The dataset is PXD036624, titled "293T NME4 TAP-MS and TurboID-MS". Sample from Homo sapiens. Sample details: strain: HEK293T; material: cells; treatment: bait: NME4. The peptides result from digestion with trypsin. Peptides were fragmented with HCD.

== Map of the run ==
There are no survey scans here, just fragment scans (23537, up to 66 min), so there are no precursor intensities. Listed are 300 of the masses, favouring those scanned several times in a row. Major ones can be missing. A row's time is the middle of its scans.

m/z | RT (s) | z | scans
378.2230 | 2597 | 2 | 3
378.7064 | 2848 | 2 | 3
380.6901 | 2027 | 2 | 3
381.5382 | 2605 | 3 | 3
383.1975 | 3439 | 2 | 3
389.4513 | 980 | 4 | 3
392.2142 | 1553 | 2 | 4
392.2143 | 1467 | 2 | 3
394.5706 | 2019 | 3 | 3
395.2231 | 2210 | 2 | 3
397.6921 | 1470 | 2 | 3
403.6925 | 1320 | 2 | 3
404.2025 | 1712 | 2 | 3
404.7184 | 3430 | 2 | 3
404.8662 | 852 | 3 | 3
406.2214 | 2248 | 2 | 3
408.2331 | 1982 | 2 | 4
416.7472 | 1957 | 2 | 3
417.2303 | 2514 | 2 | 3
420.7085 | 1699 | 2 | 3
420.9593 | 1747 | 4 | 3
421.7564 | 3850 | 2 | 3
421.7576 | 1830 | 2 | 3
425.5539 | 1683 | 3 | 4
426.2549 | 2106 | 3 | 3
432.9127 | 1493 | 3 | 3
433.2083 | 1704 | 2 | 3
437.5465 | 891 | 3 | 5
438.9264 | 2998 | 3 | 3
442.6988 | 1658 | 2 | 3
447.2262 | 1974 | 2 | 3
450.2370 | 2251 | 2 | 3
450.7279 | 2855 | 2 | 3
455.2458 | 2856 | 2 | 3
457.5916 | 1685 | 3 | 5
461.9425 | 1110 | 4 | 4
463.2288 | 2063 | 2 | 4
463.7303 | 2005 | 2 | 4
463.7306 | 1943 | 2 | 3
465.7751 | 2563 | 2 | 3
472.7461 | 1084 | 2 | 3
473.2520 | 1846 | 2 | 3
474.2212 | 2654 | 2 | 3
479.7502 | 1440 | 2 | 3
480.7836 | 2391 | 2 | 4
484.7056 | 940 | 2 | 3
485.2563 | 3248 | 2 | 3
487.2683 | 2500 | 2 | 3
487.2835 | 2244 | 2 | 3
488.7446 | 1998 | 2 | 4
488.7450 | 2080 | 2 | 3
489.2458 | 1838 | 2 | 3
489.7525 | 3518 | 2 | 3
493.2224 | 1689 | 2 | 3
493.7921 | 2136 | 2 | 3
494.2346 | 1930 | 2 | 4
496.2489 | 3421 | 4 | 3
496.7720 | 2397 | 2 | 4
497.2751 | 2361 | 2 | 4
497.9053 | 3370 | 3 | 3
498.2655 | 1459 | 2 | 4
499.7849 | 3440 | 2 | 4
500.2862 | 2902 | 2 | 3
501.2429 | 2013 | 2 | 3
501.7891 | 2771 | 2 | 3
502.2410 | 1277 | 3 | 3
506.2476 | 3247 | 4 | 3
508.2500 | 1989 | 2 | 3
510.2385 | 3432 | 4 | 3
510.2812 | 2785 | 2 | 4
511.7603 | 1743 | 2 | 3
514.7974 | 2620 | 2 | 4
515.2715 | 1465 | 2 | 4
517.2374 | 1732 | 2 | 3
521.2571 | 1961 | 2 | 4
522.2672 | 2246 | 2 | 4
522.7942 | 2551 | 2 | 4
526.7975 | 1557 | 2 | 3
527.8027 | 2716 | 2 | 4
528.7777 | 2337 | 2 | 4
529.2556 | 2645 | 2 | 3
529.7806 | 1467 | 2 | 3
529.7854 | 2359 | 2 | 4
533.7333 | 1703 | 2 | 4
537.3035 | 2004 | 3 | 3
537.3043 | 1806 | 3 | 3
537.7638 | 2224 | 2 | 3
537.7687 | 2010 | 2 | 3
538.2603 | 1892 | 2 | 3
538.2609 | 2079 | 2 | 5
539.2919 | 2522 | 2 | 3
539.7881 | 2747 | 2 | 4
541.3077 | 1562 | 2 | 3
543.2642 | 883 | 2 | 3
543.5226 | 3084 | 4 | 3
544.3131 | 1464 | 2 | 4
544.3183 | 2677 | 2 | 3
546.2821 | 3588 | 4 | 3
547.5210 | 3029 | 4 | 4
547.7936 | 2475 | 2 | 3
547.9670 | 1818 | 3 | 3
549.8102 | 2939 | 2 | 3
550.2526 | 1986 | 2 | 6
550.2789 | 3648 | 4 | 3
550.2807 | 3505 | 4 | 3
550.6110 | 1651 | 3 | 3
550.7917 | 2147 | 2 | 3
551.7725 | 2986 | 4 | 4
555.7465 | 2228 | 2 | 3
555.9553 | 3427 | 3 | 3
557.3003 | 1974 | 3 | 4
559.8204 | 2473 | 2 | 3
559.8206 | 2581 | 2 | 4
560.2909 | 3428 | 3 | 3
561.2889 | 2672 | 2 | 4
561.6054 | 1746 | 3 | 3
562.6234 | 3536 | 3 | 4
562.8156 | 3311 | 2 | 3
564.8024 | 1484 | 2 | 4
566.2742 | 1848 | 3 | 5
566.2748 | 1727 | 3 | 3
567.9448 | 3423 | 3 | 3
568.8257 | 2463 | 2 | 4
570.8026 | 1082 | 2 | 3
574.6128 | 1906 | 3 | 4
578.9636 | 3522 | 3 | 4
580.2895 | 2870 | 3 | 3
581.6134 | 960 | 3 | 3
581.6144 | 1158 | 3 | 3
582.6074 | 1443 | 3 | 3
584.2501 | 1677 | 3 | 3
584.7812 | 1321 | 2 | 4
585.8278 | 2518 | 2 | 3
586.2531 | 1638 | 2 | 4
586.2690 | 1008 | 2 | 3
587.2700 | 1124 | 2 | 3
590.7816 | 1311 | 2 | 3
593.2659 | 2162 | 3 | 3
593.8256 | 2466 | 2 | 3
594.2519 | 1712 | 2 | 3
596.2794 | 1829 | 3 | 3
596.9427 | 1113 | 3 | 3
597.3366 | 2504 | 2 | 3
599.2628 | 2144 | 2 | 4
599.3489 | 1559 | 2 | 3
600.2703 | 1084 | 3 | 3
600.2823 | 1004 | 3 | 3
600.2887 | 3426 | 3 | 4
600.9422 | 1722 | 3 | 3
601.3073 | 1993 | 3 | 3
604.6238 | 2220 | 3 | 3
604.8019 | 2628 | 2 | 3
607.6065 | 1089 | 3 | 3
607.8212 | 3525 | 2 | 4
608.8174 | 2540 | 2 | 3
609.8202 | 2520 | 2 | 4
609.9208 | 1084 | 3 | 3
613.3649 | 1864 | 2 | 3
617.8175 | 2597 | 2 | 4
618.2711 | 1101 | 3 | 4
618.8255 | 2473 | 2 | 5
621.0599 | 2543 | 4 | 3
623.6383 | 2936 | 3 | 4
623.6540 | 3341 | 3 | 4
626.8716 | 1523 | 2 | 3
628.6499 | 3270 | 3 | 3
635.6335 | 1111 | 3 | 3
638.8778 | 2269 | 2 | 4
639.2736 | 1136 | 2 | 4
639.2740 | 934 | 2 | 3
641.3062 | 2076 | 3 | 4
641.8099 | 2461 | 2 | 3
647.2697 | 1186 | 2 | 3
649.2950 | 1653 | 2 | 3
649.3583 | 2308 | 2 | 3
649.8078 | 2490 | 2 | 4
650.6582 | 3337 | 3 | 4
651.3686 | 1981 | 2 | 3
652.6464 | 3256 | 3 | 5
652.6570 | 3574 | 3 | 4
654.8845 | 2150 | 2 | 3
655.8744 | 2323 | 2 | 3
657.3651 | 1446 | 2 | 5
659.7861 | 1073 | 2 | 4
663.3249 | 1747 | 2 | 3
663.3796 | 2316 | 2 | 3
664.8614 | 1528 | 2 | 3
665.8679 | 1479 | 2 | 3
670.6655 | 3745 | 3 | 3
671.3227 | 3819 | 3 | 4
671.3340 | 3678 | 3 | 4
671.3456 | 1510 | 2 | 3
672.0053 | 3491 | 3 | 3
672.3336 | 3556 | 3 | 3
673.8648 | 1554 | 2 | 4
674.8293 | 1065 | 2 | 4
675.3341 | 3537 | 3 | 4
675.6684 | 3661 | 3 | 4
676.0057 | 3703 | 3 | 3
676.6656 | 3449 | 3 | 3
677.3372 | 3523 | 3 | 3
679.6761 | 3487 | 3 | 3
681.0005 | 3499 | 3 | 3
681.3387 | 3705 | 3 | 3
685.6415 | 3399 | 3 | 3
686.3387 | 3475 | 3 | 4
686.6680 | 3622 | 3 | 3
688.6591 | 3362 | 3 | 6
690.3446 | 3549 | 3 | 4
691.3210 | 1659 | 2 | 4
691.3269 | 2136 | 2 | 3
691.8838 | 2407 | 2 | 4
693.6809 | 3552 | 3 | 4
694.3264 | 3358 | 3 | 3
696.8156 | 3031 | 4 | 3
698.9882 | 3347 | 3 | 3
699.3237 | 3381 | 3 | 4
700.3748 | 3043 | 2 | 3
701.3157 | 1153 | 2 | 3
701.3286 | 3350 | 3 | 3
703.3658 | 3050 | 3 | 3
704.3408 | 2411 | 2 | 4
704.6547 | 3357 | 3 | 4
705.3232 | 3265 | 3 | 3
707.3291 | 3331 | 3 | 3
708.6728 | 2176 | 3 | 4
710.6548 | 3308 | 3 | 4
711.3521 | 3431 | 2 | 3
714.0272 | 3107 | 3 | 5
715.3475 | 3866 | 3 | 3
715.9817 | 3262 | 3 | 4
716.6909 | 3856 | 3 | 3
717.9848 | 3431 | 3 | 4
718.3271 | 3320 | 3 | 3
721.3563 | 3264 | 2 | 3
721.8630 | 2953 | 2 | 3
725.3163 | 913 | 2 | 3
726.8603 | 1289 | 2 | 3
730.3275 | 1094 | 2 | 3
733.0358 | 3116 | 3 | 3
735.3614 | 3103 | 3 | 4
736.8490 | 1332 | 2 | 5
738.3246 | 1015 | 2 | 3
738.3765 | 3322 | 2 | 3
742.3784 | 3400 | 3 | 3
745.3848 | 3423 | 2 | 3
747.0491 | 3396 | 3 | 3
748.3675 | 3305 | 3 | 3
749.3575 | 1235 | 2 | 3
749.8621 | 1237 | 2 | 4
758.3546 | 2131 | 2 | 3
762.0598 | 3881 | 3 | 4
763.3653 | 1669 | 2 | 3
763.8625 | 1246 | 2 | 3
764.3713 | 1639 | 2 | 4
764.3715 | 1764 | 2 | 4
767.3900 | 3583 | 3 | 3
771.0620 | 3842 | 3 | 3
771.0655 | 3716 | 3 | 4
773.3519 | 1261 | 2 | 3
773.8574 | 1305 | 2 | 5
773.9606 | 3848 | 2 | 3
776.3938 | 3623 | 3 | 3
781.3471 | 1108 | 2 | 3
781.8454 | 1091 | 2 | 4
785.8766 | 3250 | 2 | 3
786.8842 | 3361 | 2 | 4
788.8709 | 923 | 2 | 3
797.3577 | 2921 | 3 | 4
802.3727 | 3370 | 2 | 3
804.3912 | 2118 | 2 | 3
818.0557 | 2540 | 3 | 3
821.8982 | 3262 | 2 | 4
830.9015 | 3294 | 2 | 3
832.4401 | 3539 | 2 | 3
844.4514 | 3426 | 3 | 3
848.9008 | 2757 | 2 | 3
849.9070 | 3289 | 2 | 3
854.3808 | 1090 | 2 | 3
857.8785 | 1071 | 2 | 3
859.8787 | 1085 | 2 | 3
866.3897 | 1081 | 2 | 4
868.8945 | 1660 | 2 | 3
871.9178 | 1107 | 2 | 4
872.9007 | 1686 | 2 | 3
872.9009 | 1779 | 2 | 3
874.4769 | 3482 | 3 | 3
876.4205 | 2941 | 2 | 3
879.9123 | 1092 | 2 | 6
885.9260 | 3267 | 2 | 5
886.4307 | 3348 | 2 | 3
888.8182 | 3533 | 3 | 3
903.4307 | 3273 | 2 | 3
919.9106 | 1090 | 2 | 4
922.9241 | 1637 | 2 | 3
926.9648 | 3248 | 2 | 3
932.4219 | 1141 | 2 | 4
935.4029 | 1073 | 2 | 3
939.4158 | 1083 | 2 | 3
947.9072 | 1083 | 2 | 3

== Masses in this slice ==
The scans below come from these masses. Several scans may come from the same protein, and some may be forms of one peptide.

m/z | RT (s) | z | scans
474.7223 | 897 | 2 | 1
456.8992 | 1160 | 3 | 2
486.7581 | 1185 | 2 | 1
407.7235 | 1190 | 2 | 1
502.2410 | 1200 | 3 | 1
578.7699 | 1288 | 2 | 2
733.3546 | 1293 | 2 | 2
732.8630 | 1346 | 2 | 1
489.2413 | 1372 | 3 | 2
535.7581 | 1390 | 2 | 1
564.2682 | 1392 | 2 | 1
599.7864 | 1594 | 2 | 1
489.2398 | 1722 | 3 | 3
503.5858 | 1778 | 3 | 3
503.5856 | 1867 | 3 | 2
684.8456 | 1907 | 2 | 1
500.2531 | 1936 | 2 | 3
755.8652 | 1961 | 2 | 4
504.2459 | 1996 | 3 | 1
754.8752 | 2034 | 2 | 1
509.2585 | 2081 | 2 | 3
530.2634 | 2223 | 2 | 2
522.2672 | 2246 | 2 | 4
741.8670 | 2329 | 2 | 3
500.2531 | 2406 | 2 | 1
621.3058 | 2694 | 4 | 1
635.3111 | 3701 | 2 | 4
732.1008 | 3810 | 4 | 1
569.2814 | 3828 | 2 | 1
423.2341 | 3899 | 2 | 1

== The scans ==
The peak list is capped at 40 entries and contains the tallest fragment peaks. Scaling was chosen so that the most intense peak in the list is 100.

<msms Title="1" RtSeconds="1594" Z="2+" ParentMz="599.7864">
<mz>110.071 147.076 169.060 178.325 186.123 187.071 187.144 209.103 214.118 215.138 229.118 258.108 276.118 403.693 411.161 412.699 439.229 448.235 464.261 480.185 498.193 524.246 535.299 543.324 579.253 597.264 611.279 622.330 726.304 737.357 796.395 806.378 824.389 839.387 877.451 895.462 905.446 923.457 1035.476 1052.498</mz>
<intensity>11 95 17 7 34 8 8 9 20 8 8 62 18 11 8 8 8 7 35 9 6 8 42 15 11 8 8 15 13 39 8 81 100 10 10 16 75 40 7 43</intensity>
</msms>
Interpretation: NVIHASDSVEGA (confidence 99%)
From: Nucleoside diphosphate kinase, mitochondrial (NME4, O00746)
Explained peaks: 147.08 y2; 276.12 y3; 214.12 b2; 464.26 b4; 535.30 b5; 622.33 b6; 737.36 b7; 824.39 b8; 412.70 b8(2+); 923.46 b9; 1052.50 b10; 258.11 y3-H2O; 806.38 b8-H2O; 403.69 b8-H2O(2+); 905.45 b9-H2O; 1035.48 b10-NH3; 186.12 a2; 796.40 a8; 895.46 a9; 169.06 int EG-H2O; 187.07 int EG; 209.10 int HA; 229.12 int VE; 411.16 int HASD; 110.07 immonium H

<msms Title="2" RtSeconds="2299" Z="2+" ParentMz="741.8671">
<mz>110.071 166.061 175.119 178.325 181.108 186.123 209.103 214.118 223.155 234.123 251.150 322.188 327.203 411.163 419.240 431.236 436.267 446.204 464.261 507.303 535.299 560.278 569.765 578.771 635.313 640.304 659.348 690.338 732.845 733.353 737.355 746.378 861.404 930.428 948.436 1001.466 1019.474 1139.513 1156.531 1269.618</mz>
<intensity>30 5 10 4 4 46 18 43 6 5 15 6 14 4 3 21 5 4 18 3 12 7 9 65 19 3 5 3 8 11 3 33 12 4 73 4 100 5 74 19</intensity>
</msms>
Against scan 1, the neutral mass is about 284.16 Da heavier. Shared peaks include that scan's b2, b4, b5 and b7. Shifted by that mass: scan 1's y2 to 431.24 (y4 here), y3 to 560.28 (y5 here).
Interpretation: NVIHASDSVEGAQR (confidence 99%)
From: Nucleoside diphosphate kinase, mitochondrial (NME4, O00746)
Explained peaks: 175.12 y1; 431.24 y4; 560.28 y5; 659.35 y6; 746.38 y7; 861.40 y8; 948.44 y9; 1019.47 y10; 1156.53 y11; 578.77 y11(2+); 1269.62 y12; 635.31 y12(2+); 214.12 b2; 327.20 b3; 464.26 b4; 535.30 b5; 737.36 b7; 930.43 y9-H2O; 1001.47 y10-H2O; 1139.51 y11-NH3; 569.77 y11-H2O(2+); 186.12 a2; 436.27 a4; 507.30 a5; 733.35 precursor-NH3(2+); 181.11 int HA-CO; 209.10 int HA; 223.16 int IH-CO; 251.15 int IH; 322.19 int IHA; 411.16 int HASD; 110.07 immonium H

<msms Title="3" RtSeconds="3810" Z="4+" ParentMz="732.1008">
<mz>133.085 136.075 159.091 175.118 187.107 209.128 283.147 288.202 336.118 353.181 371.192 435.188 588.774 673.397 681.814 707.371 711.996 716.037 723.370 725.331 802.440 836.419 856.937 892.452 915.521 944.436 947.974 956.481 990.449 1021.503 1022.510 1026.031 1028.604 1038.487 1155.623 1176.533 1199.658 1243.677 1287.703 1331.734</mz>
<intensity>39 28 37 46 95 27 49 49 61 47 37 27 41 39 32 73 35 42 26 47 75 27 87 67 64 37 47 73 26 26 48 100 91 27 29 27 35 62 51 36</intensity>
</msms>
Interpretation: EIQLW[+15.9949]FQSSELVSWADGGQHSSIHPA (confidence 35%)
From: Nucleoside diphosphate kinase, mitochondrial (NME4, O00746), if the peptide is right
Explained peaks: 187.11 y2; 1176.53 y12; 588.77 y12(2+); 681.81 y13(2+); 725.33 y14(2+); 371.19 b3; 1038.49 y20-NH3(2+); 353.18 b3-H2O; 944.44 b7-NH3; 159.09 immonium W

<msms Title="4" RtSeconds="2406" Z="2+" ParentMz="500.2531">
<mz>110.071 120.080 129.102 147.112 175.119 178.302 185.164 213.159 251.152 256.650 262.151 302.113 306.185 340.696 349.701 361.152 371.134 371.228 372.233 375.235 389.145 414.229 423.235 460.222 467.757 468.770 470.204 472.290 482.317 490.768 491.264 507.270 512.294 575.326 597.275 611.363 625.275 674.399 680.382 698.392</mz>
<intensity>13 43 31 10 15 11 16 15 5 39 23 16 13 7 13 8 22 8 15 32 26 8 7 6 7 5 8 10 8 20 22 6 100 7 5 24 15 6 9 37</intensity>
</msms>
Interpretation: GD[-18.0106]FSVHISR (confidence 85%)
From: Nucleoside diphosphate kinase, mitochondrial (NME4, O00746)
Explained peaks: 175.12 y1; 262.15 y2; 375.24 y3; 512.29 y4; 256.65 y4(2+); 611.36 y5; 306.19 y5(2+); 698.39 y6; 349.70 y6(2+); 423.24 y7(2+); 302.11 b3; 389.15 b4; 625.28 b6; 680.38 y6-H2O; 340.70 y6-H2O(2+); 414.23 y7-H2O(2+); 371.13 b4-H2O; 470.20 b5-H2O; 361.15 a4; 597.28 a6; 251.15 int HI; 110.07 immonium H; 120.08 immonium F

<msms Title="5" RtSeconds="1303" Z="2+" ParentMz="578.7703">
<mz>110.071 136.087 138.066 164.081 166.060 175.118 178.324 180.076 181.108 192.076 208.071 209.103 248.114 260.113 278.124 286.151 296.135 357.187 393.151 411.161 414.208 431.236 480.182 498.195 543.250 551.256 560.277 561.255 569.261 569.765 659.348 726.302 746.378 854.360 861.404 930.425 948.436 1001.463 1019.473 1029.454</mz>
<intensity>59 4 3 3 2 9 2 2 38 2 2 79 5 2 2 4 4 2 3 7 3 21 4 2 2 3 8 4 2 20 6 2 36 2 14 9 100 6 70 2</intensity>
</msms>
Compared with scan 2, this peptide measures about 326.19 Da lighter. The peaks in common include scan 2's y1, y4, y5, y6, y7, y8, y9 and y10. Moved by the same mass: scan 2's b5 to 209.10 (b2 here), b7 to 411.16 (b4 here).
Interpretation: HASDSVEGAQR (confidence 99%)
From: Nucleoside diphosphate kinase, mitochondrial (NME4, O00746)
Explained peaks: 175.12 y1; 431.24 y4; 560.28 y5; 659.35 y6; 746.38 y7; 861.40 y8; 948.44 y9; 1019.47 y10; 209.10 b2; 296.14 b3; 411.16 b4; 498.20 b5; 726.30 b7; 854.36 b9; 286.15 y2-NH3; 357.19 y3-NH3; 414.21 y4-NH3; 543.25 y5-NH3; 930.43 y9-H2O; 1001.46 y10-H2O; 278.12 b3-H2O; 393.15 b4-H2O; 480.18 b5-H2O; 181.11 a2; 569.77 precursor-H2O(2+); 110.07 immonium H

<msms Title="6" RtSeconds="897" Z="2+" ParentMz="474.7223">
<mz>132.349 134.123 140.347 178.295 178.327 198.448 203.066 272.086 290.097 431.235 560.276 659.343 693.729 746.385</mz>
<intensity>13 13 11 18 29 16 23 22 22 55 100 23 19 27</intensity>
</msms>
Relative to scan 5, this peptide measures about 208.10 Da lighter. Shared peaks include scan 5's y4, y5, y6 and y7. Shifted by that mass: scan 5's b4 to 203.07 (b2 here), b5 to 290.10 (b3 here).
Interpretation: SDSVEGAQR (confidence 99%)
From: Nucleoside diphosphate kinase, mitochondrial (NME4, O00746)
Explained peaks: 431.24 y4; 560.28 y5; 659.34 y6; 746.39 y7; 203.07 b2; 290.10 b3; 272.09 b3-H2O

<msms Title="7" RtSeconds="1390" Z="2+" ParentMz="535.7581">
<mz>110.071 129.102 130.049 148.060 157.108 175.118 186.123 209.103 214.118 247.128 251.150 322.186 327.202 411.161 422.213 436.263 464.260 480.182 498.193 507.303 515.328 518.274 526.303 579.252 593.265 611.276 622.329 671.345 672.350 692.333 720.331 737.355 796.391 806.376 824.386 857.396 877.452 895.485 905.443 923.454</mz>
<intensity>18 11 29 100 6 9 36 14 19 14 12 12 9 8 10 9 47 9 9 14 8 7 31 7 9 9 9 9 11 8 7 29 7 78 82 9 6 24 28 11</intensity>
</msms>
Against scan 1, the neutral mass is about 128.06 Da lighter. Recurring here: that scan's b2, b4, b6, b7, b8 and b9. Shifted by that mass: that scan's y3 to 148.06 (y1 here).
Interpretation: NVIHASDSVE (confidence 99%)
From: Nucleoside diphosphate kinase, mitochondrial (NME4, O00746)
Explained peaks: 148.06 y1; 247.13 y2; 857.40 y8; 214.12 b2; 327.20 b3; 464.26 b4; 622.33 b6; 737.36 b7; 824.39 b8; 923.45 b9; 130.05 y1-H2O; 518.27 b5-NH3; 720.33 b7-NH3; 806.38 b8-H2O; 905.44 b9-H2O; 186.12 a2; 436.26 a4; 796.39 a8; 209.10 int HA; 251.15 int IH; 322.19 int IHA; 411.16 int HASD; 110.07 immonium H

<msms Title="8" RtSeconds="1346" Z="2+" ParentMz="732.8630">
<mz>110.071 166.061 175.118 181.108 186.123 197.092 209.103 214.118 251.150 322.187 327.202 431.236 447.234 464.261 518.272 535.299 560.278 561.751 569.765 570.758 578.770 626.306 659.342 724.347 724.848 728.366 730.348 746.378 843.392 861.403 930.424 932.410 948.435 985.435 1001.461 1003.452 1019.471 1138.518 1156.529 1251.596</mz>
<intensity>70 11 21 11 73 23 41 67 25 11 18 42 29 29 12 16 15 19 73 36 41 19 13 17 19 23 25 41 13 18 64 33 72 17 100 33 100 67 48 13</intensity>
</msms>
Interpretation: no reliable match

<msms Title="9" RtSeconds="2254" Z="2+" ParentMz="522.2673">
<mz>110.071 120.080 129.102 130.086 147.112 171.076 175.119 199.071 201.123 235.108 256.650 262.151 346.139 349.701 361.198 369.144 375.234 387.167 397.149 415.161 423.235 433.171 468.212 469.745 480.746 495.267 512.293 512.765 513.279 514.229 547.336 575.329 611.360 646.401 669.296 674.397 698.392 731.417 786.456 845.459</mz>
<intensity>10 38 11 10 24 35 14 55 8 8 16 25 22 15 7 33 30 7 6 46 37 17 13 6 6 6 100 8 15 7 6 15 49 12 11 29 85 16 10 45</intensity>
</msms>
Relative to scan 4, this peptide measures about 44.03 Da heavier. Recurring here: scan 4's y2, y3, y4, y4(2+), y5, y6, y6(2+) and y7(2+). Shifted by that mass: scan 4's b3 to 346.14, b4 to 433.17, b6 to 669.30.
Interpretation: [+26.0157]-GDFSVHISR (confidence 90%)
From: Nucleoside diphosphate kinase, mitochondrial (NME4, O00746)
Explained peaks: 175.12 y1; 262.15 y2; 375.23 y3; 512.29 y4; 256.65 y4(2+); 611.36 y5; 698.39 y6; 349.70 y6(2+); 845.46 y7; 423.24 y7(2+); 480.75 y8(2+); 199.07 b2; 346.14 b3; 433.17 b4; 669.30 b6; 495.27 y4-NH3; 415.16 b4-H2O; 514.23 b5-H2O; 171.08 a2; 201.12 int IS; 235.11 int FS; 110.07 immonium H; 120.08 immonium F

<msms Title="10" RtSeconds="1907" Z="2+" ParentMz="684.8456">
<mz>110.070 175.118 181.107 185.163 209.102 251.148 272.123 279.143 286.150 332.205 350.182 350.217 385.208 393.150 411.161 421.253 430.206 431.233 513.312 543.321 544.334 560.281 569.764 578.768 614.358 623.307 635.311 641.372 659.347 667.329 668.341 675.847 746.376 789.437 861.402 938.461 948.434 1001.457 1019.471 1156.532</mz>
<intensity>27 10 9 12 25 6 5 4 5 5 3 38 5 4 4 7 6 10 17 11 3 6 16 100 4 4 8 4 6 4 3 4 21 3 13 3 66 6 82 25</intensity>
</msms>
Against scan 2, this peptide measures about 114.04 Da lighter. The peaks in common include scan 2's y6, y7, y8, y9, y10, y11, y11(2+) and y12(2+). Shifted by that mass: that scan's b4 to 350.22 (b3 here), b5 to 421.25 (b4 here), b7 to 623.31 (b6 here).
Interpretation: VIHASDSVEGAQR (confidence 99%)
From: Nucleoside diphosphate kinase, mitochondrial (NME4, O00746)
Explained peaks: 175.12 y1; 431.23 y4; 560.28 y5; 659.35 y6; 746.38 y7; 861.40 y8; 948.43 y9; 1019.47 y10; 1156.53 y11; 578.77 y11(2+); 635.31 y12(2+); 350.22 b3; 421.25 b4; 623.31 b6; 938.46 b9; 286.15 y2-NH3; 1001.46 y10-H2O; 569.76 y11-H2O(2+); 332.21 b3-H2O; 185.16 a2; 675.85 precursor-H2O(2+); 181.11 int HA-CO; 209.10 int HA; 251.15 int IH; 411.16 int HASD; 110.07 immonium H

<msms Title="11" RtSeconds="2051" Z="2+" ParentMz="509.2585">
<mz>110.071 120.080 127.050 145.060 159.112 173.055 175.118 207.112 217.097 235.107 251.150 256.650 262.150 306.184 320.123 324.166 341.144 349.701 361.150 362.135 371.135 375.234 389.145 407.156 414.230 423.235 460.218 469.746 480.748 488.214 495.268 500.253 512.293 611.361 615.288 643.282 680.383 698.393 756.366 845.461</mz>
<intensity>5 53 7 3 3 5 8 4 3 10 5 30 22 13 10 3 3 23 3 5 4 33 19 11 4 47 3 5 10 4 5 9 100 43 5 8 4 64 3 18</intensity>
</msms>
Against scan 4, the neutral mass is about 18.01 Da heavier. Recurring here: that scan's y3, y4, y4(2+), y5, y5(2+), y6, y6(2+) and y7(2+). Moved by the same mass: scan 4's b3 to 320.12, b4 to 407.16, b6 to 643.28.
Interpretation: GDFSVHISR (confidence 99%)
From: Nucleoside diphosphate kinase, mitochondrial (NME4, O00746)
Explained peaks: 175.12 y1; 262.15 y2; 375.23 y3; 512.29 y4; 256.65 y4(2+); 611.36 y5; 306.18 y5(2+); 698.39 y6; 349.70 y6(2+); 845.46 y7; 423.24 y7(2+); 480.75 y8(2+); 173.06 b2; 320.12 b3; 407.16 b4; 643.28 b6; 756.37 b7; 495.27 y4-NH3; 680.38 y6-H2O; 414.23 y7-H2O(2+); 389.15 b4-H2O; 488.21 b5-H2O; 145.06 a2; 615.29 a6; 500.25 precursor-H2O(2+); 207.11 int FS-CO; 217.10 int FS-H2O; 235.11 int FS; 251.15 int HI; 324.17 int SVH; 110.07 immonium H; 120.08 immonium F

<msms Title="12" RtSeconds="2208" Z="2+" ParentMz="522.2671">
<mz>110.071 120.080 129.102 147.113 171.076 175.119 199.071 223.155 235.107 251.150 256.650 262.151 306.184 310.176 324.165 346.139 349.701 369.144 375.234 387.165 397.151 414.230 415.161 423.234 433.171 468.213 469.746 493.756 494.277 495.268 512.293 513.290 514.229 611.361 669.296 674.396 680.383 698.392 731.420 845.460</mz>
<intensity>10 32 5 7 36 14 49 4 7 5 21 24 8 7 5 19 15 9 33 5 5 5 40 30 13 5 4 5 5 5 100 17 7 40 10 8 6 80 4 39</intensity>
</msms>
Same precursor as scan 9. Shared peaks include that scan's y3, y4, y4(2+), y5, y6, y6(2+), y7 and y7(2+).
Interpretation: [+26.0157]-GDFSVHISR (confidence 90%)
From: Nucleoside diphosphate kinase, mitochondrial (NME4, O00746)
Explained peaks: 175.12 y1; 262.15 y2; 375.23 y3; 512.29 y4; 256.65 y4(2+); 611.36 y5; 306.18 y5(2+); 698.39 y6; 349.70 y6(2+); 845.46 y7; 423.23 y7(2+); 199.07 b2; 346.14 b3; 433.17 b4; 669.30 b6; 494.28 y4-H2O; 495.27 y4-NH3; 680.38 y6-H2O; 414.23 y7-H2O(2+); 415.16 b4-H2O; 514.23 b5-H2O; 171.08 a2; 223.16 int HI-CO; 235.11 int FS; 251.15 int HI; 324.17 int SVH; 110.07 immonium H; 120.08 immonium F

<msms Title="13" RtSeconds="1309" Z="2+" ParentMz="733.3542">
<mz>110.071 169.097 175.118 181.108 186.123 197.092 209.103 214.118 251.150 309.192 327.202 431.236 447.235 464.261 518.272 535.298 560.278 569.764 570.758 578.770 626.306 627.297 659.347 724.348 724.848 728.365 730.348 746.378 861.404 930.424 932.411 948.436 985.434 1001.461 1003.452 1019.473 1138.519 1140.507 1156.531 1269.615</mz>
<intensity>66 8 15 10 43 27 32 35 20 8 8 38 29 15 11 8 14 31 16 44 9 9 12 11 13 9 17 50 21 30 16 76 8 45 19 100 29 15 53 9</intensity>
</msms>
Relative to scan 2, this peptide measures about 17.03 Da lighter. Recurring here: scan 2's y6, y7, y8, y9, y10, y11, y11(2+) and y12. Shifted by that mass: scan 2's b2 to 197.09, b4 to 447.24, b5 to 518.27.
Interpretation: N[-17.0265]VIHASDSVEGAQR (confidence 75%)
From: Nucleoside diphosphate kinase, mitochondrial (NME4, O00746), if the peptide is right
Explained peaks: 175.12 y1; 431.24 y4; 560.28 y5; 659.35 y6; 746.38 y7; 861.40 y8; 948.44 y9; 1019.47 y10; 1156.53 y11; 578.77 y11(2+); 1269.62 y12; 197.09 b2; 447.24 b4; 518.27 b5; 728.37 y7-H2O; 930.42 y9-H2O; 1001.46 y10-H2O; 1138.52 y11-H2O; 569.76 y11-H2O(2+); 626.31 y12-H2O(2+); 169.10 a2; 724.35 precursor-H2O(2+); 181.11 int HA-CO; 209.10 int HA; 251.15 int IH; 110.07 immonium H; 724.85 precursor-H2O(2+) 13C

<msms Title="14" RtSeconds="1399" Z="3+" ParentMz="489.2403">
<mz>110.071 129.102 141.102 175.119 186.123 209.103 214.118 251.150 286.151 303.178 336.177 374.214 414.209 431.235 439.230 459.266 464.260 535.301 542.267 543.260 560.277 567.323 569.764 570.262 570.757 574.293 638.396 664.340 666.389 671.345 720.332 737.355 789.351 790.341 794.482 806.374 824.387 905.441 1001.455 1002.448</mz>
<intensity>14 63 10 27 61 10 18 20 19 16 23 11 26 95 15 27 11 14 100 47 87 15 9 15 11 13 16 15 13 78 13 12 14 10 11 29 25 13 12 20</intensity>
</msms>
Interpretation: no reliable match

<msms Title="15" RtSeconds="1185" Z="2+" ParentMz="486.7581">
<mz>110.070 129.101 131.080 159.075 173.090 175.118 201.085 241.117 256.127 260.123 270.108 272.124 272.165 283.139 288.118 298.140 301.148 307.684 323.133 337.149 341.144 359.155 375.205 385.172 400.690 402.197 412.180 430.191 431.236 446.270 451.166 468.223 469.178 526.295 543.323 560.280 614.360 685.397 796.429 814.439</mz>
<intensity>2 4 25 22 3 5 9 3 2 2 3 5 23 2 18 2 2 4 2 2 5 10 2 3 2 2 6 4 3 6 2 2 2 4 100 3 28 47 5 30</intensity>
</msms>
Interpretation: SAEAAPGTIR (confidence 99%)
From: Nucleoside diphosphate kinase, mitochondrial (NME4, O00746)
Explained peaks: 175.12 y1; 446.27 y4; 543.32 y5; 272.17 y5(2+); 614.36 y6; 307.68 y6(2+); 685.40 y7; 814.44 y8; 159.08 b2; 288.12 b3; 359.16 b4; 430.19 b5; 526.30 y5-NH3; 796.43 y8-H2O; 270.11 b3-H2O; 341.14 b4-H2O; 412.18 b5-H2O; 131.08 a2; 260.12 a3; 402.20 a5; 173.09 int AE-CO; 201.09 int AE; 256.13 int PGT; 272.12 int AEA

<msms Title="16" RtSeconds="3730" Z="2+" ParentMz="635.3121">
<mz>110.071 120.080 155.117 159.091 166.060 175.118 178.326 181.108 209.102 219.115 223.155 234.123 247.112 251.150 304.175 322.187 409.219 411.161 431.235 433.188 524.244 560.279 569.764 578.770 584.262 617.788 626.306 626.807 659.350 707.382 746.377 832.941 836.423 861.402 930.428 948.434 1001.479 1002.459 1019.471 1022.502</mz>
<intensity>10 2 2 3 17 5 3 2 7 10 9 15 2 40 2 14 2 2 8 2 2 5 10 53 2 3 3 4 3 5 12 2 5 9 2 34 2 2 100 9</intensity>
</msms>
Relative to scan 10, this peptide measures about 99.07 Da lighter. Recurring here: that scan's y4, y5, y6, y7, y8, y9, y10 and y11(2+). Shifted by that mass: that scan's b3 to 251.15 (b2 here), b4 to 322.19 (b3 here), b6 to 524.24 (b5 here).
Interpretation: IHASDSVEGAQR (confidence 99%)
From: Nucleoside diphosphate kinase, mitochondrial (NME4, O00746)
Explained peaks: 175.12 y1; 431.24 y4; 560.28 y5; 659.35 y6; 746.38 y7; 861.40 y8; 948.43 y9; 1019.47 y10; 578.77 y11(2+); 251.15 b2; 322.19 b3; 409.22 b4; 524.24 b5; 930.43 y9-H2O; 569.76 y11-H2O(2+); 304.18 b3-H2O; 223.16 a2; 626.31 precursor-H2O(2+); 181.11 int HA-CO; 209.10 int HA; 411.16 int HASD; 110.07 immonium H; 626.81 precursor-H2O(2+) 13C

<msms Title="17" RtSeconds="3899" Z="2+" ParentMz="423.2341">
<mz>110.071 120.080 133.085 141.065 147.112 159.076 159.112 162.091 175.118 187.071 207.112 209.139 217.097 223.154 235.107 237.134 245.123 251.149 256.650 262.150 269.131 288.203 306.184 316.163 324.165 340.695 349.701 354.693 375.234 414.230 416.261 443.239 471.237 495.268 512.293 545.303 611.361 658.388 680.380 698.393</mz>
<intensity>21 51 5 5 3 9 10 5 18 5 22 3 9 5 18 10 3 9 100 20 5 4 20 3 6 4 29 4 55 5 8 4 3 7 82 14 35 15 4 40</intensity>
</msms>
Compared with scan 11, the neutral mass is about 172.05 Da lighter. Recurring here: scan 11's y2, y3, y4, y4(2+), y5, y5(2+), y6 and y6(2+). Shifted by that mass: that scan's b4 to 235.11 (b2 here), b6 to 471.24 (b4 here).
Interpretation: FSVHISR (confidence 99%)
From: Nucleoside diphosphate kinase, mitochondrial (NME4, O00746)
Explained peaks: 175.12 y1; 262.15 y2; 375.23 y3; 512.29 y4; 256.65 y4(2+); 611.36 y5; 306.18 y5(2+); 698.39 y6; 349.70 y6(2+); 235.11 b2; 471.24 b4; 245.12 y2-NH3; 495.27 y4-NH3; 680.38 y6-H2O; 340.70 y6-H2O(2+); 217.10 b2-H2O; 316.16 b3-H2O; 207.11 a2; 443.24 a4; 414.23 precursor-H2O(2+); 209.14 int VH-CO; 223.15 int HI-CO; 237.13 int VH; 251.15 int HI; 324.17 int SVH; 110.07 immonium H; 120.08 immonium F

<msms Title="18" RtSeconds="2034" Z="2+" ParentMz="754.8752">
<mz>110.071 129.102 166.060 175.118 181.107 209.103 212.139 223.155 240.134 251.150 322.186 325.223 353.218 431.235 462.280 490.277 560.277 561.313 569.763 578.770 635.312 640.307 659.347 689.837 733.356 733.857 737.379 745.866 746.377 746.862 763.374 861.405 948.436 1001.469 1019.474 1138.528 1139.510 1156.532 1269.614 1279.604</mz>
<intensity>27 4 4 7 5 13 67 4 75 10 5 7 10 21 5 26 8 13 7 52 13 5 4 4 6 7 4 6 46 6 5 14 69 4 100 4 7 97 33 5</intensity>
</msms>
Compared with scan 2, the neutral mass is about 26.02 Da heavier. The peaks in common include scan 2's y7, y8, y9, y10, y11, y11(2+), y12 and y12(2+). Moved by the same mass: scan 2's b2 to 240.13, b3 to 353.22, b4 to 490.28, b5 to 561.31, b7 to 763.37.
Interpretation: [+26.0157]-NVIHASDSVEGAQR (confidence 85%)
From: Nucleoside diphosphate kinase, mitochondrial (NME4, O00746)
Explained peaks: 175.12 y1; 431.24 y4; 560.28 y5; 659.35 y6; 746.38 y7; 861.41 y8; 948.44 y9; 1019.47 y10; 1156.53 y11; 578.77 y11(2+); 1269.61 y12; 635.31 y12(2+); 240.13 b2; 353.22 b3; 490.28 b4; 561.31 b5; 763.37 b7; 1001.47 y10-H2O; 1138.53 y11-H2O; 1139.51 y11-NH3; 569.76 y11-H2O(2+); 212.14 a2; 325.22 a3; 462.28 a4; 745.87 precursor-H2O(2+); 181.11 int HA-CO; 209.10 int HA; 223.16 int IH-CO; 251.15 int IH; 322.19 int IHA; 110.07 immonium H

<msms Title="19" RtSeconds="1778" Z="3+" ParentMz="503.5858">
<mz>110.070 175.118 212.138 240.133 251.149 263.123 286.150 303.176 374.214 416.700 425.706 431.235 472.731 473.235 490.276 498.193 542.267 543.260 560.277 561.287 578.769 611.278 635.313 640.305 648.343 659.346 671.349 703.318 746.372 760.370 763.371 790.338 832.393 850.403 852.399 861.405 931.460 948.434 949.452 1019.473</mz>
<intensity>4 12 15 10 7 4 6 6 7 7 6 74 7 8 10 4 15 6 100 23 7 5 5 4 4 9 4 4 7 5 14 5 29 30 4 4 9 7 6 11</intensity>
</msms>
The same neutral mass as scan 18, in a different charge state, but 4 min earlier. Shared peaks include that scan's y5, y6, y7, y8, y9, y10, y11(2+) and y12(2+).
Interpretation: [+26.0157]-NVIHASDSVEGAQR (confidence 85%)
From: Nucleoside diphosphate kinase, mitochondrial (NME4, O00746)
Explained peaks: 175.12 y1; 303.18 y2; 374.21 y3; 431.24 y4; 560.28 y5; 659.35 y6; 746.37 y7; 861.41 y8; 948.43 y9; 1019.47 y10; 578.77 y11(2+); 635.31 y12(2+); 240.13 b2; 490.28 b4; 648.34 b6; 763.37 b7; 850.40 b8; 425.71 b8(2+); 286.15 y2-NH3; 542.27 y5-H2O; 832.39 b8-H2O; 416.70 b8-H2O(2+); 931.46 b9-H2O; 212.14 a2; 251.15 int IH; 110.07 immonium H

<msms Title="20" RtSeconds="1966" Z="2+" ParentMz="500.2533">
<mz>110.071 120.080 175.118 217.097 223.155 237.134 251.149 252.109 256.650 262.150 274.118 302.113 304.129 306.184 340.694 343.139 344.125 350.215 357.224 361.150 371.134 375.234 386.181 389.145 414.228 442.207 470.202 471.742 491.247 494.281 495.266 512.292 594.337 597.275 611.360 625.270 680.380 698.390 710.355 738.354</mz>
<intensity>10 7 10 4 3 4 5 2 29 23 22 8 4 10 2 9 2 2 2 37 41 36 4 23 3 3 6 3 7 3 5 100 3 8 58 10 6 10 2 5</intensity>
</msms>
Same precursor as scan 4, but 7 min earlier. A modification may sit on another residue here, which would move the fragments between the two sites. Recurring here: that scan's b6, y1, y2, y3, y4, y4(2+), y5 and y5(2+).
Interpretation: GDFS[-18.0106]VHISR (confidence 75%); alternatively GD[-18.0106]FSVHISR (confidence 10%)
Same sequence; the site is what is uncertain.
From: Nucleoside diphosphate kinase, mitochondrial (NME4, O00746)
Explained peaks under the best match: 175.12 y1; 262.15 y2; 375.23 y3; 512.29 y4; 256.65 y4(2+); 611.36 y5; 306.18 y5(2+); 680.38 y6; 340.69 y6(2+); 414.23 y7(2+); 471.74 y8(2+); 389.15 b4; 625.27 b6; 738.35 b7; 357.22 y3-H2O; 494.28 y4-H2O; 495.27 y4-NH3; 594.34 y5-NH3; 302.11 b3-H2O; 371.13 b4-H2O; 470.20 b5-H2O; 361.15 a4; 597.28 a6; 710.36 a7; 491.25 precursor-H2O(2+); 217.10 int FS[-18.0106]; 223.16 int HI-CO; 237.13 int VH; 251.15 int HI; 350.22 int VHI; 110.07 immonium H; 120.08 immonium F

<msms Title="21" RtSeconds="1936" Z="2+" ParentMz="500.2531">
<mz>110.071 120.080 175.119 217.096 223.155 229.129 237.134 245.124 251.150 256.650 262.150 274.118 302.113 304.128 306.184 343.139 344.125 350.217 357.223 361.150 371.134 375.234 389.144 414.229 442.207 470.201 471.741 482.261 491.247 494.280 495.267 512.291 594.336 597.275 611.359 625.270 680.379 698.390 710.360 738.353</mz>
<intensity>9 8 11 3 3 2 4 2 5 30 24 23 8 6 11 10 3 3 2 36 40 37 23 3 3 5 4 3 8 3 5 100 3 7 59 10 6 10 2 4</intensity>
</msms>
Interpretation: GDFS[-18.0106]VHISR (confidence 40%); alternatively GD[-18.0106]FSVHISR (confidence 35%)
Same sequence; the site is what is uncertain.
From: Nucleoside diphosphate kinase, mitochondrial (NME4, O00746), if the peptide is right
Explained peaks under the best match: 175.12 y1; 262.15 y2; 375.23 y3; 512.29 y4; 256.65 y4(2+); 611.36 y5; 306.18 y5(2+); 680.38 y6; 414.23 y7(2+); 471.74 y8(2+); 389.14 b4; 625.27 b6; 738.35 b7; 245.12 y2-NH3; 357.22 y3-H2O; 494.28 y4-H2O; 495.27 y4-NH3; 594.34 y5-NH3; 302.11 b3-H2O; 371.13 b4-H2O; 470.20 b5-H2O; 361.15 a4; 597.28 a6; 710.36 a7; 491.25 precursor-H2O(2+); 217.10 int FS[-18.0106]; 223.16 int HI-CO; 237.13 int VH; 251.15 int HI; 350.22 int VHI; 110.07 immonium H; 120.08 immonium F

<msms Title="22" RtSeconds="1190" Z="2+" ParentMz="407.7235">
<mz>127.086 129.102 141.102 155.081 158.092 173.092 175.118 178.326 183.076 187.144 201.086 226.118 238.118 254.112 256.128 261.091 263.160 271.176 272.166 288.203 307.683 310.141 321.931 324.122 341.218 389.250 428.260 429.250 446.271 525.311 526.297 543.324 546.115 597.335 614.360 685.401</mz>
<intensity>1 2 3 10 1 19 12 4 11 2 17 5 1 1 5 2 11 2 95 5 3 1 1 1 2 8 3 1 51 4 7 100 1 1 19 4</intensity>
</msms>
Relative to scan 15, the neutral mass is about 158.07 Da lighter. Shared peaks include that scan's y1, y4, y5, y5(2+), y6, y6(2+) and y7. Moved by the same mass: that scan's b4 to 201.09 (b2 here).
Interpretation: EAAPGTIR (confidence 99%)
From: Nucleoside diphosphate kinase, mitochondrial (NME4, O00746)
Explained peaks: 175.12 y1; 288.20 y2; 389.25 y3; 446.27 y4; 543.32 y5; 272.17 y5(2+); 614.36 y6; 307.68 y6(2+); 685.40 y7; 201.09 b2; 158.09 y1-NH3; 271.18 y2-NH3; 428.26 y4-H2O; 525.31 y5-H2O; 526.30 y5-NH3; 263.16 y5-H2O(2+); 597.34 y6-NH3; 183.08 b2-H2O; 254.11 b3-H2O; 173.09 a2; 127.09 int PG-CO; 155.08 int PG; 226.12 int APG; 238.12 int PGT-H2O; 256.13 int PGT

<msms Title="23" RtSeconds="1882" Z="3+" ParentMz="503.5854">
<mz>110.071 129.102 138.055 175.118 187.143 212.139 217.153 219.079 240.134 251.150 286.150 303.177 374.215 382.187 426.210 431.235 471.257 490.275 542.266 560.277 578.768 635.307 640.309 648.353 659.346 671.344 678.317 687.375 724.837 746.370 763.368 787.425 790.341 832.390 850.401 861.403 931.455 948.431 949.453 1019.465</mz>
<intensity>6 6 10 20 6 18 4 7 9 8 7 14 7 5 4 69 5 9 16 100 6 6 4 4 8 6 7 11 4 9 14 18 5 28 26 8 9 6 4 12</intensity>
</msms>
The same precursor as scan 19, but 2 min later. The peaks in common include that scan's y5, y6, y7, y8, y9, y10, y11(2+) and y12(2+).
Interpretation: [+26.0157]-NVIHASDSVEGAQR (confidence 90%)
From: Nucleoside diphosphate kinase, mitochondrial (NME4, O00746)
Explained peaks: 175.12 y1; 303.18 y2; 374.22 y3; 431.24 y4; 560.28 y5; 659.35 y6; 746.37 y7; 861.40 y8; 948.43 y9; 1019.47 y10; 578.77 y11(2+); 635.31 y12(2+); 240.13 b2; 490.28 b4; 763.37 b7; 382.19 b7(2+); 850.40 b8; 286.15 y2-NH3; 542.27 y5-H2O; 832.39 b8-H2O; 931.46 b9-H2O; 212.14 a2; 251.15 int IH; 110.07 immonium H

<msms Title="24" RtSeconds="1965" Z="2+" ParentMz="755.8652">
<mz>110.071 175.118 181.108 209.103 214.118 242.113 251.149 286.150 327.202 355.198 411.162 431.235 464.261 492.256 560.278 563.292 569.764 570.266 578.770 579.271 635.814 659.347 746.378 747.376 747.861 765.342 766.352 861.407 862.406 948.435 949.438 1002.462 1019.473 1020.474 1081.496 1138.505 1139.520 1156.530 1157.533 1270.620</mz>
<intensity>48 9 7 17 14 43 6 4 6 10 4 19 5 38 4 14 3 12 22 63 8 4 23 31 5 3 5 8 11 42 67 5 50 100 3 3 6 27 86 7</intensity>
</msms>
Relative to scan 2, the neutral mass is about 28.00 Da heavier. Recurring here: scan 2's y5, y6, y7, y8, y9, y10, y11 and y11(2+). Shifted by that mass: that scan's b2 to 242.11, b3 to 355.20, b4 to 492.26, b5 to 563.29.
Interpretation: [+27.9949]-NVIHASDSVEGAQR (confidence 85%)
From: Nucleoside diphosphate kinase, mitochondrial (NME4, O00746)
Explained peaks: 175.12 y1; 431.24 y4; 560.28 y5; 659.35 y6; 746.38 y7; 861.41 y8; 948.44 y9; 1019.47 y10; 1156.53 y11; 578.77 y11(2+); 242.11 b2; 355.20 b3; 492.26 b4; 563.29 b5; 286.15 y2-NH3; 569.76 y11-H2O(2+); 214.12 a2; 327.20 a3; 464.26 a4; 181.11 int HA-CO; 209.10 int HA; 251.15 int IH; 411.16 int HASD; 110.07 immonium H

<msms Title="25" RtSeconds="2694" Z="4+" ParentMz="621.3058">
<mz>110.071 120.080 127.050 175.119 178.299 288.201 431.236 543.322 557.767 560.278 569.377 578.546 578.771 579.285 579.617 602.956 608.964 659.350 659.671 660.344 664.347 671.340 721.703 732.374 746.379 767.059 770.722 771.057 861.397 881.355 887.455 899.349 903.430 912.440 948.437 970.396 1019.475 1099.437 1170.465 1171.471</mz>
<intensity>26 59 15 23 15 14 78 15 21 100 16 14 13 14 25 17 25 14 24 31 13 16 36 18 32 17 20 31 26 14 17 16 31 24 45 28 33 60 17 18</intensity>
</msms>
Against scan 2, this peptide measures about 999.47 Da heavier. Shared peaks include scan 2's y1, y4, y5, y6, y7, y9, y10 and y11(2+).
Interpretation: GDFSVHISRN[+0.9840]VIHASDSVEGAQR (confidence 90%)
From: Nucleoside diphosphate kinase, mitochondrial (NME4, O00746)
Explained peaks: 175.12 y1; 431.24 y4; 560.28 y5; 659.35 y6; 746.38 y7; 948.44 y9; 1019.48 y10; 578.77 y11(2+); 659.67 y18(3+); 721.70 y20(3+); 770.72 y21(3+); 557.77 b10(2+); 732.37 b13(2+); 579.62 b16(3+); 912.44 b17(2+); 903.43 b17-H2O(2+); 110.07 immonium H; 120.08 immonium F; 771.06 y21(3+) 13C

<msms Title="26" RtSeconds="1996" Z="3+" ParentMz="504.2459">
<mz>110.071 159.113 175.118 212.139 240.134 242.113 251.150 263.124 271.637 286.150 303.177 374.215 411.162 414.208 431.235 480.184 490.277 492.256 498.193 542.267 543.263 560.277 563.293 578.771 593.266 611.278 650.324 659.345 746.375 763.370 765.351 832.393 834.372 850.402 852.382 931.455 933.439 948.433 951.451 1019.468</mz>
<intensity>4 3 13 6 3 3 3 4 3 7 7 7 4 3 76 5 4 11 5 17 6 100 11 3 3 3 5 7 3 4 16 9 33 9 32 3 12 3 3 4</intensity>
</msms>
The same neutral mass as scan 24, at another charge. Recurring here: that scan's y1, y4, y5, y6, y7, y9, y10 and y11(2+).
Interpretation: [+27.9949]-NVIHASDSVEGAQR (confidence 90%)
From: Nucleoside diphosphate kinase, mitochondrial (NME4, O00746)
Explained peaks: 175.12 y1; 303.18 y2; 374.22 y3; 431.24 y4; 560.28 y5; 659.35 y6; 746.38 y7; 948.43 y9; 1019.47 y10; 578.77 y11(2+); 242.11 b2; 492.26 b4; 563.29 b5; 650.32 b6; 765.35 b7; 852.38 b8; 951.45 b9; 286.15 y2-NH3; 414.21 y4-NH3; 542.27 y5-H2O; 271.64 y5-H2O(2+); 834.37 b8-H2O; 933.44 b9-H2O; 251.15 int IH; 411.16 int HASD; 110.07 immonium H

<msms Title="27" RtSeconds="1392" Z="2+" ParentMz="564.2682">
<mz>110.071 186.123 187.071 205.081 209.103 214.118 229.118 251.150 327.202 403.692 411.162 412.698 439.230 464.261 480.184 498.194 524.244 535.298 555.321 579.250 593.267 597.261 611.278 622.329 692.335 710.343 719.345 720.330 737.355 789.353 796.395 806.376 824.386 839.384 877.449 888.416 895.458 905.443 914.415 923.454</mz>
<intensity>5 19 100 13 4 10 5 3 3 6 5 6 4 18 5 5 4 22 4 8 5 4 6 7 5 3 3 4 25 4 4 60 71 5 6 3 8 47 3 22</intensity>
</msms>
Compared with scan 7, this peptide measures about 57.02 Da heavier. The peaks in common include that scan's b2, b3, b4, b6, b7, b8 and b9. Moved by the same mass: scan 7's y1 to 205.08 (y2 here), y8 to 914.42 (y9 here).
Interpretation: NVIHASDSVEG (confidence 99%)
From: Nucleoside diphosphate kinase, mitochondrial (NME4, O00746)
Explained peaks: 205.08 y2; 914.42 y9; 214.12 b2; 327.20 b3; 464.26 b4; 535.30 b5; 622.33 b6; 737.36 b7; 824.39 b8; 412.70 b8(2+); 923.45 b9; 187.07 y2-H2O; 719.35 b7-H2O; 720.33 b7-NH3; 806.38 b8-H2O; 403.69 b8-H2O(2+); 905.44 b9-H2O; 186.12 a2; 796.40 a8; 895.46 a9; 209.10 int HA; 229.12 int VE; 251.15 int IH; 411.16 int HASD; 110.07 immonium H

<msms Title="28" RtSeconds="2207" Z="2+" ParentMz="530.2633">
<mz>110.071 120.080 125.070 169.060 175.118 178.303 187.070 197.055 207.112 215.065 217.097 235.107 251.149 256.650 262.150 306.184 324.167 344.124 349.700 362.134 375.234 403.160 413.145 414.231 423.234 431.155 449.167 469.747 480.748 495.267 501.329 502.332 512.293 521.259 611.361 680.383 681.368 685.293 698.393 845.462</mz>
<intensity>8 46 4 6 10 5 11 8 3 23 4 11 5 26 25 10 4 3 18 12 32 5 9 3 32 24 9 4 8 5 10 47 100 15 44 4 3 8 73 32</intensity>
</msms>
Against scan 11, this peptide measures about 42.01 Da heavier. Recurring here: that scan's y4(2+), y5, y5(2+), y6, y6(2+), y7, y7(2+) and y8(2+). Moved by the same mass: scan 11's b2 to 215.07, b3 to 362.13, b4 to 449.17, b6 to 685.29.
Interpretation: [+42.0106]-GDFSVHISR (confidence 90%)
From: Nucleoside diphosphate kinase, mitochondrial (NME4, O00746)
Explained peaks: 175.12 y1; 262.15 y2; 375.23 y3; 512.29 y4; 256.65 y4(2+); 611.36 y5; 306.18 y5(2+); 698.39 y6; 349.70 y6(2+); 845.46 y7; 423.23 y7(2+); 480.75 y8(2+); 215.07 b2; 362.13 b3; 449.17 b4; 685.29 b6; 495.27 y4-NH3; 680.38 y6-H2O; 681.37 y6-NH3; 414.23 y7-H2O(2+); 197.06 b2-H2O; 344.12 b3-H2O; 431.16 b4-H2O; 187.07 a2; 521.26 precursor-H2O(2+); 207.11 int FS-CO; 217.10 int FS-H2O; 235.11 int FS; 251.15 int HI; 324.17 int SVH; 110.07 immonium H; 120.08 immonium F

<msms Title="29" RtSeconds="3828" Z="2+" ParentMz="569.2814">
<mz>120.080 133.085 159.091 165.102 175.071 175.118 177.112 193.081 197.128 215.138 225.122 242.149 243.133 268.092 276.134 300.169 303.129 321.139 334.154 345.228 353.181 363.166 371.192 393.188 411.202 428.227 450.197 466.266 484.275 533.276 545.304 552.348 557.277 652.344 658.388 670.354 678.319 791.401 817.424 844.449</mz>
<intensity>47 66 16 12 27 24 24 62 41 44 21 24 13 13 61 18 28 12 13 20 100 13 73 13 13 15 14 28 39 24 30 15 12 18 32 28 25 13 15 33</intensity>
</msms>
Interpretation: EIQLWFQSS (confidence 99%)
From: Nucleoside diphosphate kinase, mitochondrial (NME4, O00746)
Explained peaks: 193.08 y2; 321.14 y3; 243.13 b2; 371.19 b3; 484.28 b4; 670.35 b5; 817.42 b6; 175.07 y2-H2O; 303.13 y3-H2O; 450.20 y4-H2O; 225.12 b2-H2O; 353.18 b3-H2O; 466.27 b4-H2O; 652.34 b5-H2O; 215.14 a2; 242.15 int IQ; 276.13 int FQ; 300.17 int LW; 334.15 int WF; 363.17 int FQS; 428.23 int QLW; 120.08 immonium F; 159.09 immonium W

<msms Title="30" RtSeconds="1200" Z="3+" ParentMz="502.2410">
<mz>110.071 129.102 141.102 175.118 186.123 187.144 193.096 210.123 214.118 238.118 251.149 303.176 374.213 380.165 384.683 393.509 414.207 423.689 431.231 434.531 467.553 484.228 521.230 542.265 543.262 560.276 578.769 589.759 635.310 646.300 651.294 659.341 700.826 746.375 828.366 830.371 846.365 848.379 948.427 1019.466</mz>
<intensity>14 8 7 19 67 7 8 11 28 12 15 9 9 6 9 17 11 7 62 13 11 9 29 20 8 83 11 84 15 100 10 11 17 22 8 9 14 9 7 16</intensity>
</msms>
Against scan 2, this peptide measures about 21.98 Da heavier. Recurring here: scan 2's b2, y1, y4, y5, y6 and y7. Moved by the same mass, divided by the ion's charge: scan 2's y11(2+) to 589.76, y12(2+) to 646.30.
Interpretation: NVIHASDSVEGAQR, carrying a sodium ion in place of a proton (+21.982 Da) at an undetermined site (confidence 90%)
From: Nucleoside diphosphate kinase, mitochondrial (NME4, O00746)
Explained peaks: 175.12 y1; 303.18 y2; 374.21 y3; 431.23 y4; 560.28 y5; 659.34 y6; 746.38 y7; 521.23 y10(2+); 589.76 y11(2+); 393.51 y11(3+); 646.30 y12(2+); 214.12 b2; 846.37 b8; 423.69 b8(2+); 414.21 y4-NH3; 542.27 y5-H2O; 186.12 a2; 251.15 int IH; 110.07 immonium H

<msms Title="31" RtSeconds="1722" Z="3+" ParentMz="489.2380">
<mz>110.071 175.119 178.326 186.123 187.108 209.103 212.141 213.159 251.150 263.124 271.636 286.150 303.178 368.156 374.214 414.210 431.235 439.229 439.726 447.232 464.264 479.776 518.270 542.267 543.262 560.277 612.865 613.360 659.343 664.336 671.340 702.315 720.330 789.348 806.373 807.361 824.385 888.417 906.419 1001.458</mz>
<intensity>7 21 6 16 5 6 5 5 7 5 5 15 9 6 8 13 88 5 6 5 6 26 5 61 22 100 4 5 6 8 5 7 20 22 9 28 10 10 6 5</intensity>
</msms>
Compared with scan 2, the neutral mass is about 17.03 Da lighter. The peaks in common include that scan's y1, y4, y5 and y6. Moved by the same mass: that scan's b4 to 447.23, b5 to 518.27, b7 to 720.33.
Interpretation: N[-17.0265]VIHASDSVEGAQR (confidence 70%)
From: Nucleoside diphosphate kinase, mitochondrial (NME4, O00746), if the peptide is right
Explained peaks: 175.12 y1; 303.18 y2; 374.21 y3; 431.24 y4; 560.28 y5; 659.34 y6; 447.23 b4; 518.27 b5; 720.33 b7; 807.36 b8; 906.42 b9; 286.15 y2-NH3; 414.21 y4-NH3; 542.27 y5-H2O; 271.64 y5-H2O(2+); 1001.46 y10-H2O; 702.32 b7-H2O; 789.35 b8-H2O; 888.42 b9-H2O; 187.11 int SV; 209.10 int HA; 213.16 int VI; 251.15 int IH; 110.07 immonium H

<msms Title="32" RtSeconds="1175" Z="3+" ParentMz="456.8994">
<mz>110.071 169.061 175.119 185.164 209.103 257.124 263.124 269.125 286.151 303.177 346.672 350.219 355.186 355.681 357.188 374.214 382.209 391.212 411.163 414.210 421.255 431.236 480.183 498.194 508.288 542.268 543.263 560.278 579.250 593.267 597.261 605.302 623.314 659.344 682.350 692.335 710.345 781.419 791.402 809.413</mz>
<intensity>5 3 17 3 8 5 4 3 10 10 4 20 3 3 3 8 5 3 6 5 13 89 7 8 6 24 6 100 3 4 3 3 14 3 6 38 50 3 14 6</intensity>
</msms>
Same neutral mass as scan 10, in a different charge state, but 12 min earlier. The peaks in common include scan 10's b3, b4, b6, y1, y4, y5 and y6.
Interpretation: VIHASDSVEGAQR (confidence 99%)
From: Nucleoside diphosphate kinase, mitochondrial (NME4, O00746)
Explained peaks: 175.12 y1; 303.18 y2; 374.21 y3; 431.24 y4; 560.28 y5; 659.34 y6; 350.22 b3; 421.26 b4; 508.29 b5; 623.31 b6; 710.35 b7; 355.68 b7(2+); 809.41 b8; 286.15 y2-NH3; 357.19 y3-NH3; 414.21 y4-NH3; 542.27 y5-H2O; 605.30 b6-H2O; 692.34 b7-H2O; 346.67 b7-H2O(2+); 791.40 b8-H2O; 185.16 a2; 682.35 a7; 781.42 a8; 209.10 int HA; 257.12 int GAQ; 411.16 int HASD; 110.07 immonium H

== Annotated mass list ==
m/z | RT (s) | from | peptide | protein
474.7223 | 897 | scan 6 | SDSVEGAQR | NME4
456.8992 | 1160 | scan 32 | VIHASDSVEGAQR | NME4
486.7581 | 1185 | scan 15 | SAEAAPGTIR | NME4
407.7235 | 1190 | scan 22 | EAAPGTIR | NME4
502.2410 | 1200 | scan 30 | NVIHASDSVEGAQR plus a sodium ion in place of a proton (+21.982 Da), site not determined | NME4
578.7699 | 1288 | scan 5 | HASDSVEGAQR | NME4
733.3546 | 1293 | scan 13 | N[-17.0265]VIHASDSVEGAQR (uncertain) | NME4, if the peptide is right
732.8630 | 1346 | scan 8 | unlabelled | -
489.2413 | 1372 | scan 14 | unlabelled | -
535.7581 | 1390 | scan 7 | NVIHASDSVE | NME4
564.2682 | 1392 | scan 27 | NVIHASDSVEG | NME4
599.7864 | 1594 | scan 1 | NVIHASDSVEGA | NME4
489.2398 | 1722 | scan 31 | N[-17.0265]VIHASDSVEGAQR (uncertain) | NME4, if the peptide is right
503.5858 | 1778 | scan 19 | [+26.0157]-NVIHASDSVEGAQR | NME4
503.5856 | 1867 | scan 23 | [+26.0157]-NVIHASDSVEGAQR | NME4
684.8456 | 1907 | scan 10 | VIHASDSVEGAQR | NME4
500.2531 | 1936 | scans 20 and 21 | GDFS[-18.0106]VHISR (site uncertain) | NME4
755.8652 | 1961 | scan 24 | [+27.9949]-NVIHASDSVEGAQR | NME4
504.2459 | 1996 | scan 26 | [+27.9949]-NVIHASDSVEGAQR | NME4
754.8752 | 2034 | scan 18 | [+26.0157]-NVIHASDSVEGAQR | NME4
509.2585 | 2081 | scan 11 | GDFSVHISR | NME4
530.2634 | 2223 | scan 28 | [+42.0106]-GDFSVHISR | NME4
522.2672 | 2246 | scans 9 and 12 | [+26.0157]-GDFSVHISR | NME4
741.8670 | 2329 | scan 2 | NVIHASDSVEGAQR | NME4
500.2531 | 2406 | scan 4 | GD[-18.0106]FSVHISR | NME4
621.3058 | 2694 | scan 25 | GDFSVHISRN[+0.9840]VIHASDSVEGAQR | NME4
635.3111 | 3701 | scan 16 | IHASDSVEGAQR | NME4
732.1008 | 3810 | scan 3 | EIQLW[+15.9949]FQSSELVSWADGGQHSSIHPA (only a guess) | NME4, if the peptide is right
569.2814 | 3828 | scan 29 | EIQLWFQSS | NME4
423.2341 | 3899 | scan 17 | FSVHISR | NME4

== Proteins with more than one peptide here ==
- Scans 1, 2, 4, 5, 6, 7, 9, 10, 11, 12, 15, 16, 17, 18, 19, 20, 22, 23, 24, 25, 26, 27, 28, 29, 30 and 32: 14 peptides of Nucleoside diphosphate kinase, mitochondrial (NME4, O00746). These scans cover residues 129-170 of its 187 residues. Scans 3, 13, 21 and 31 may belong here too.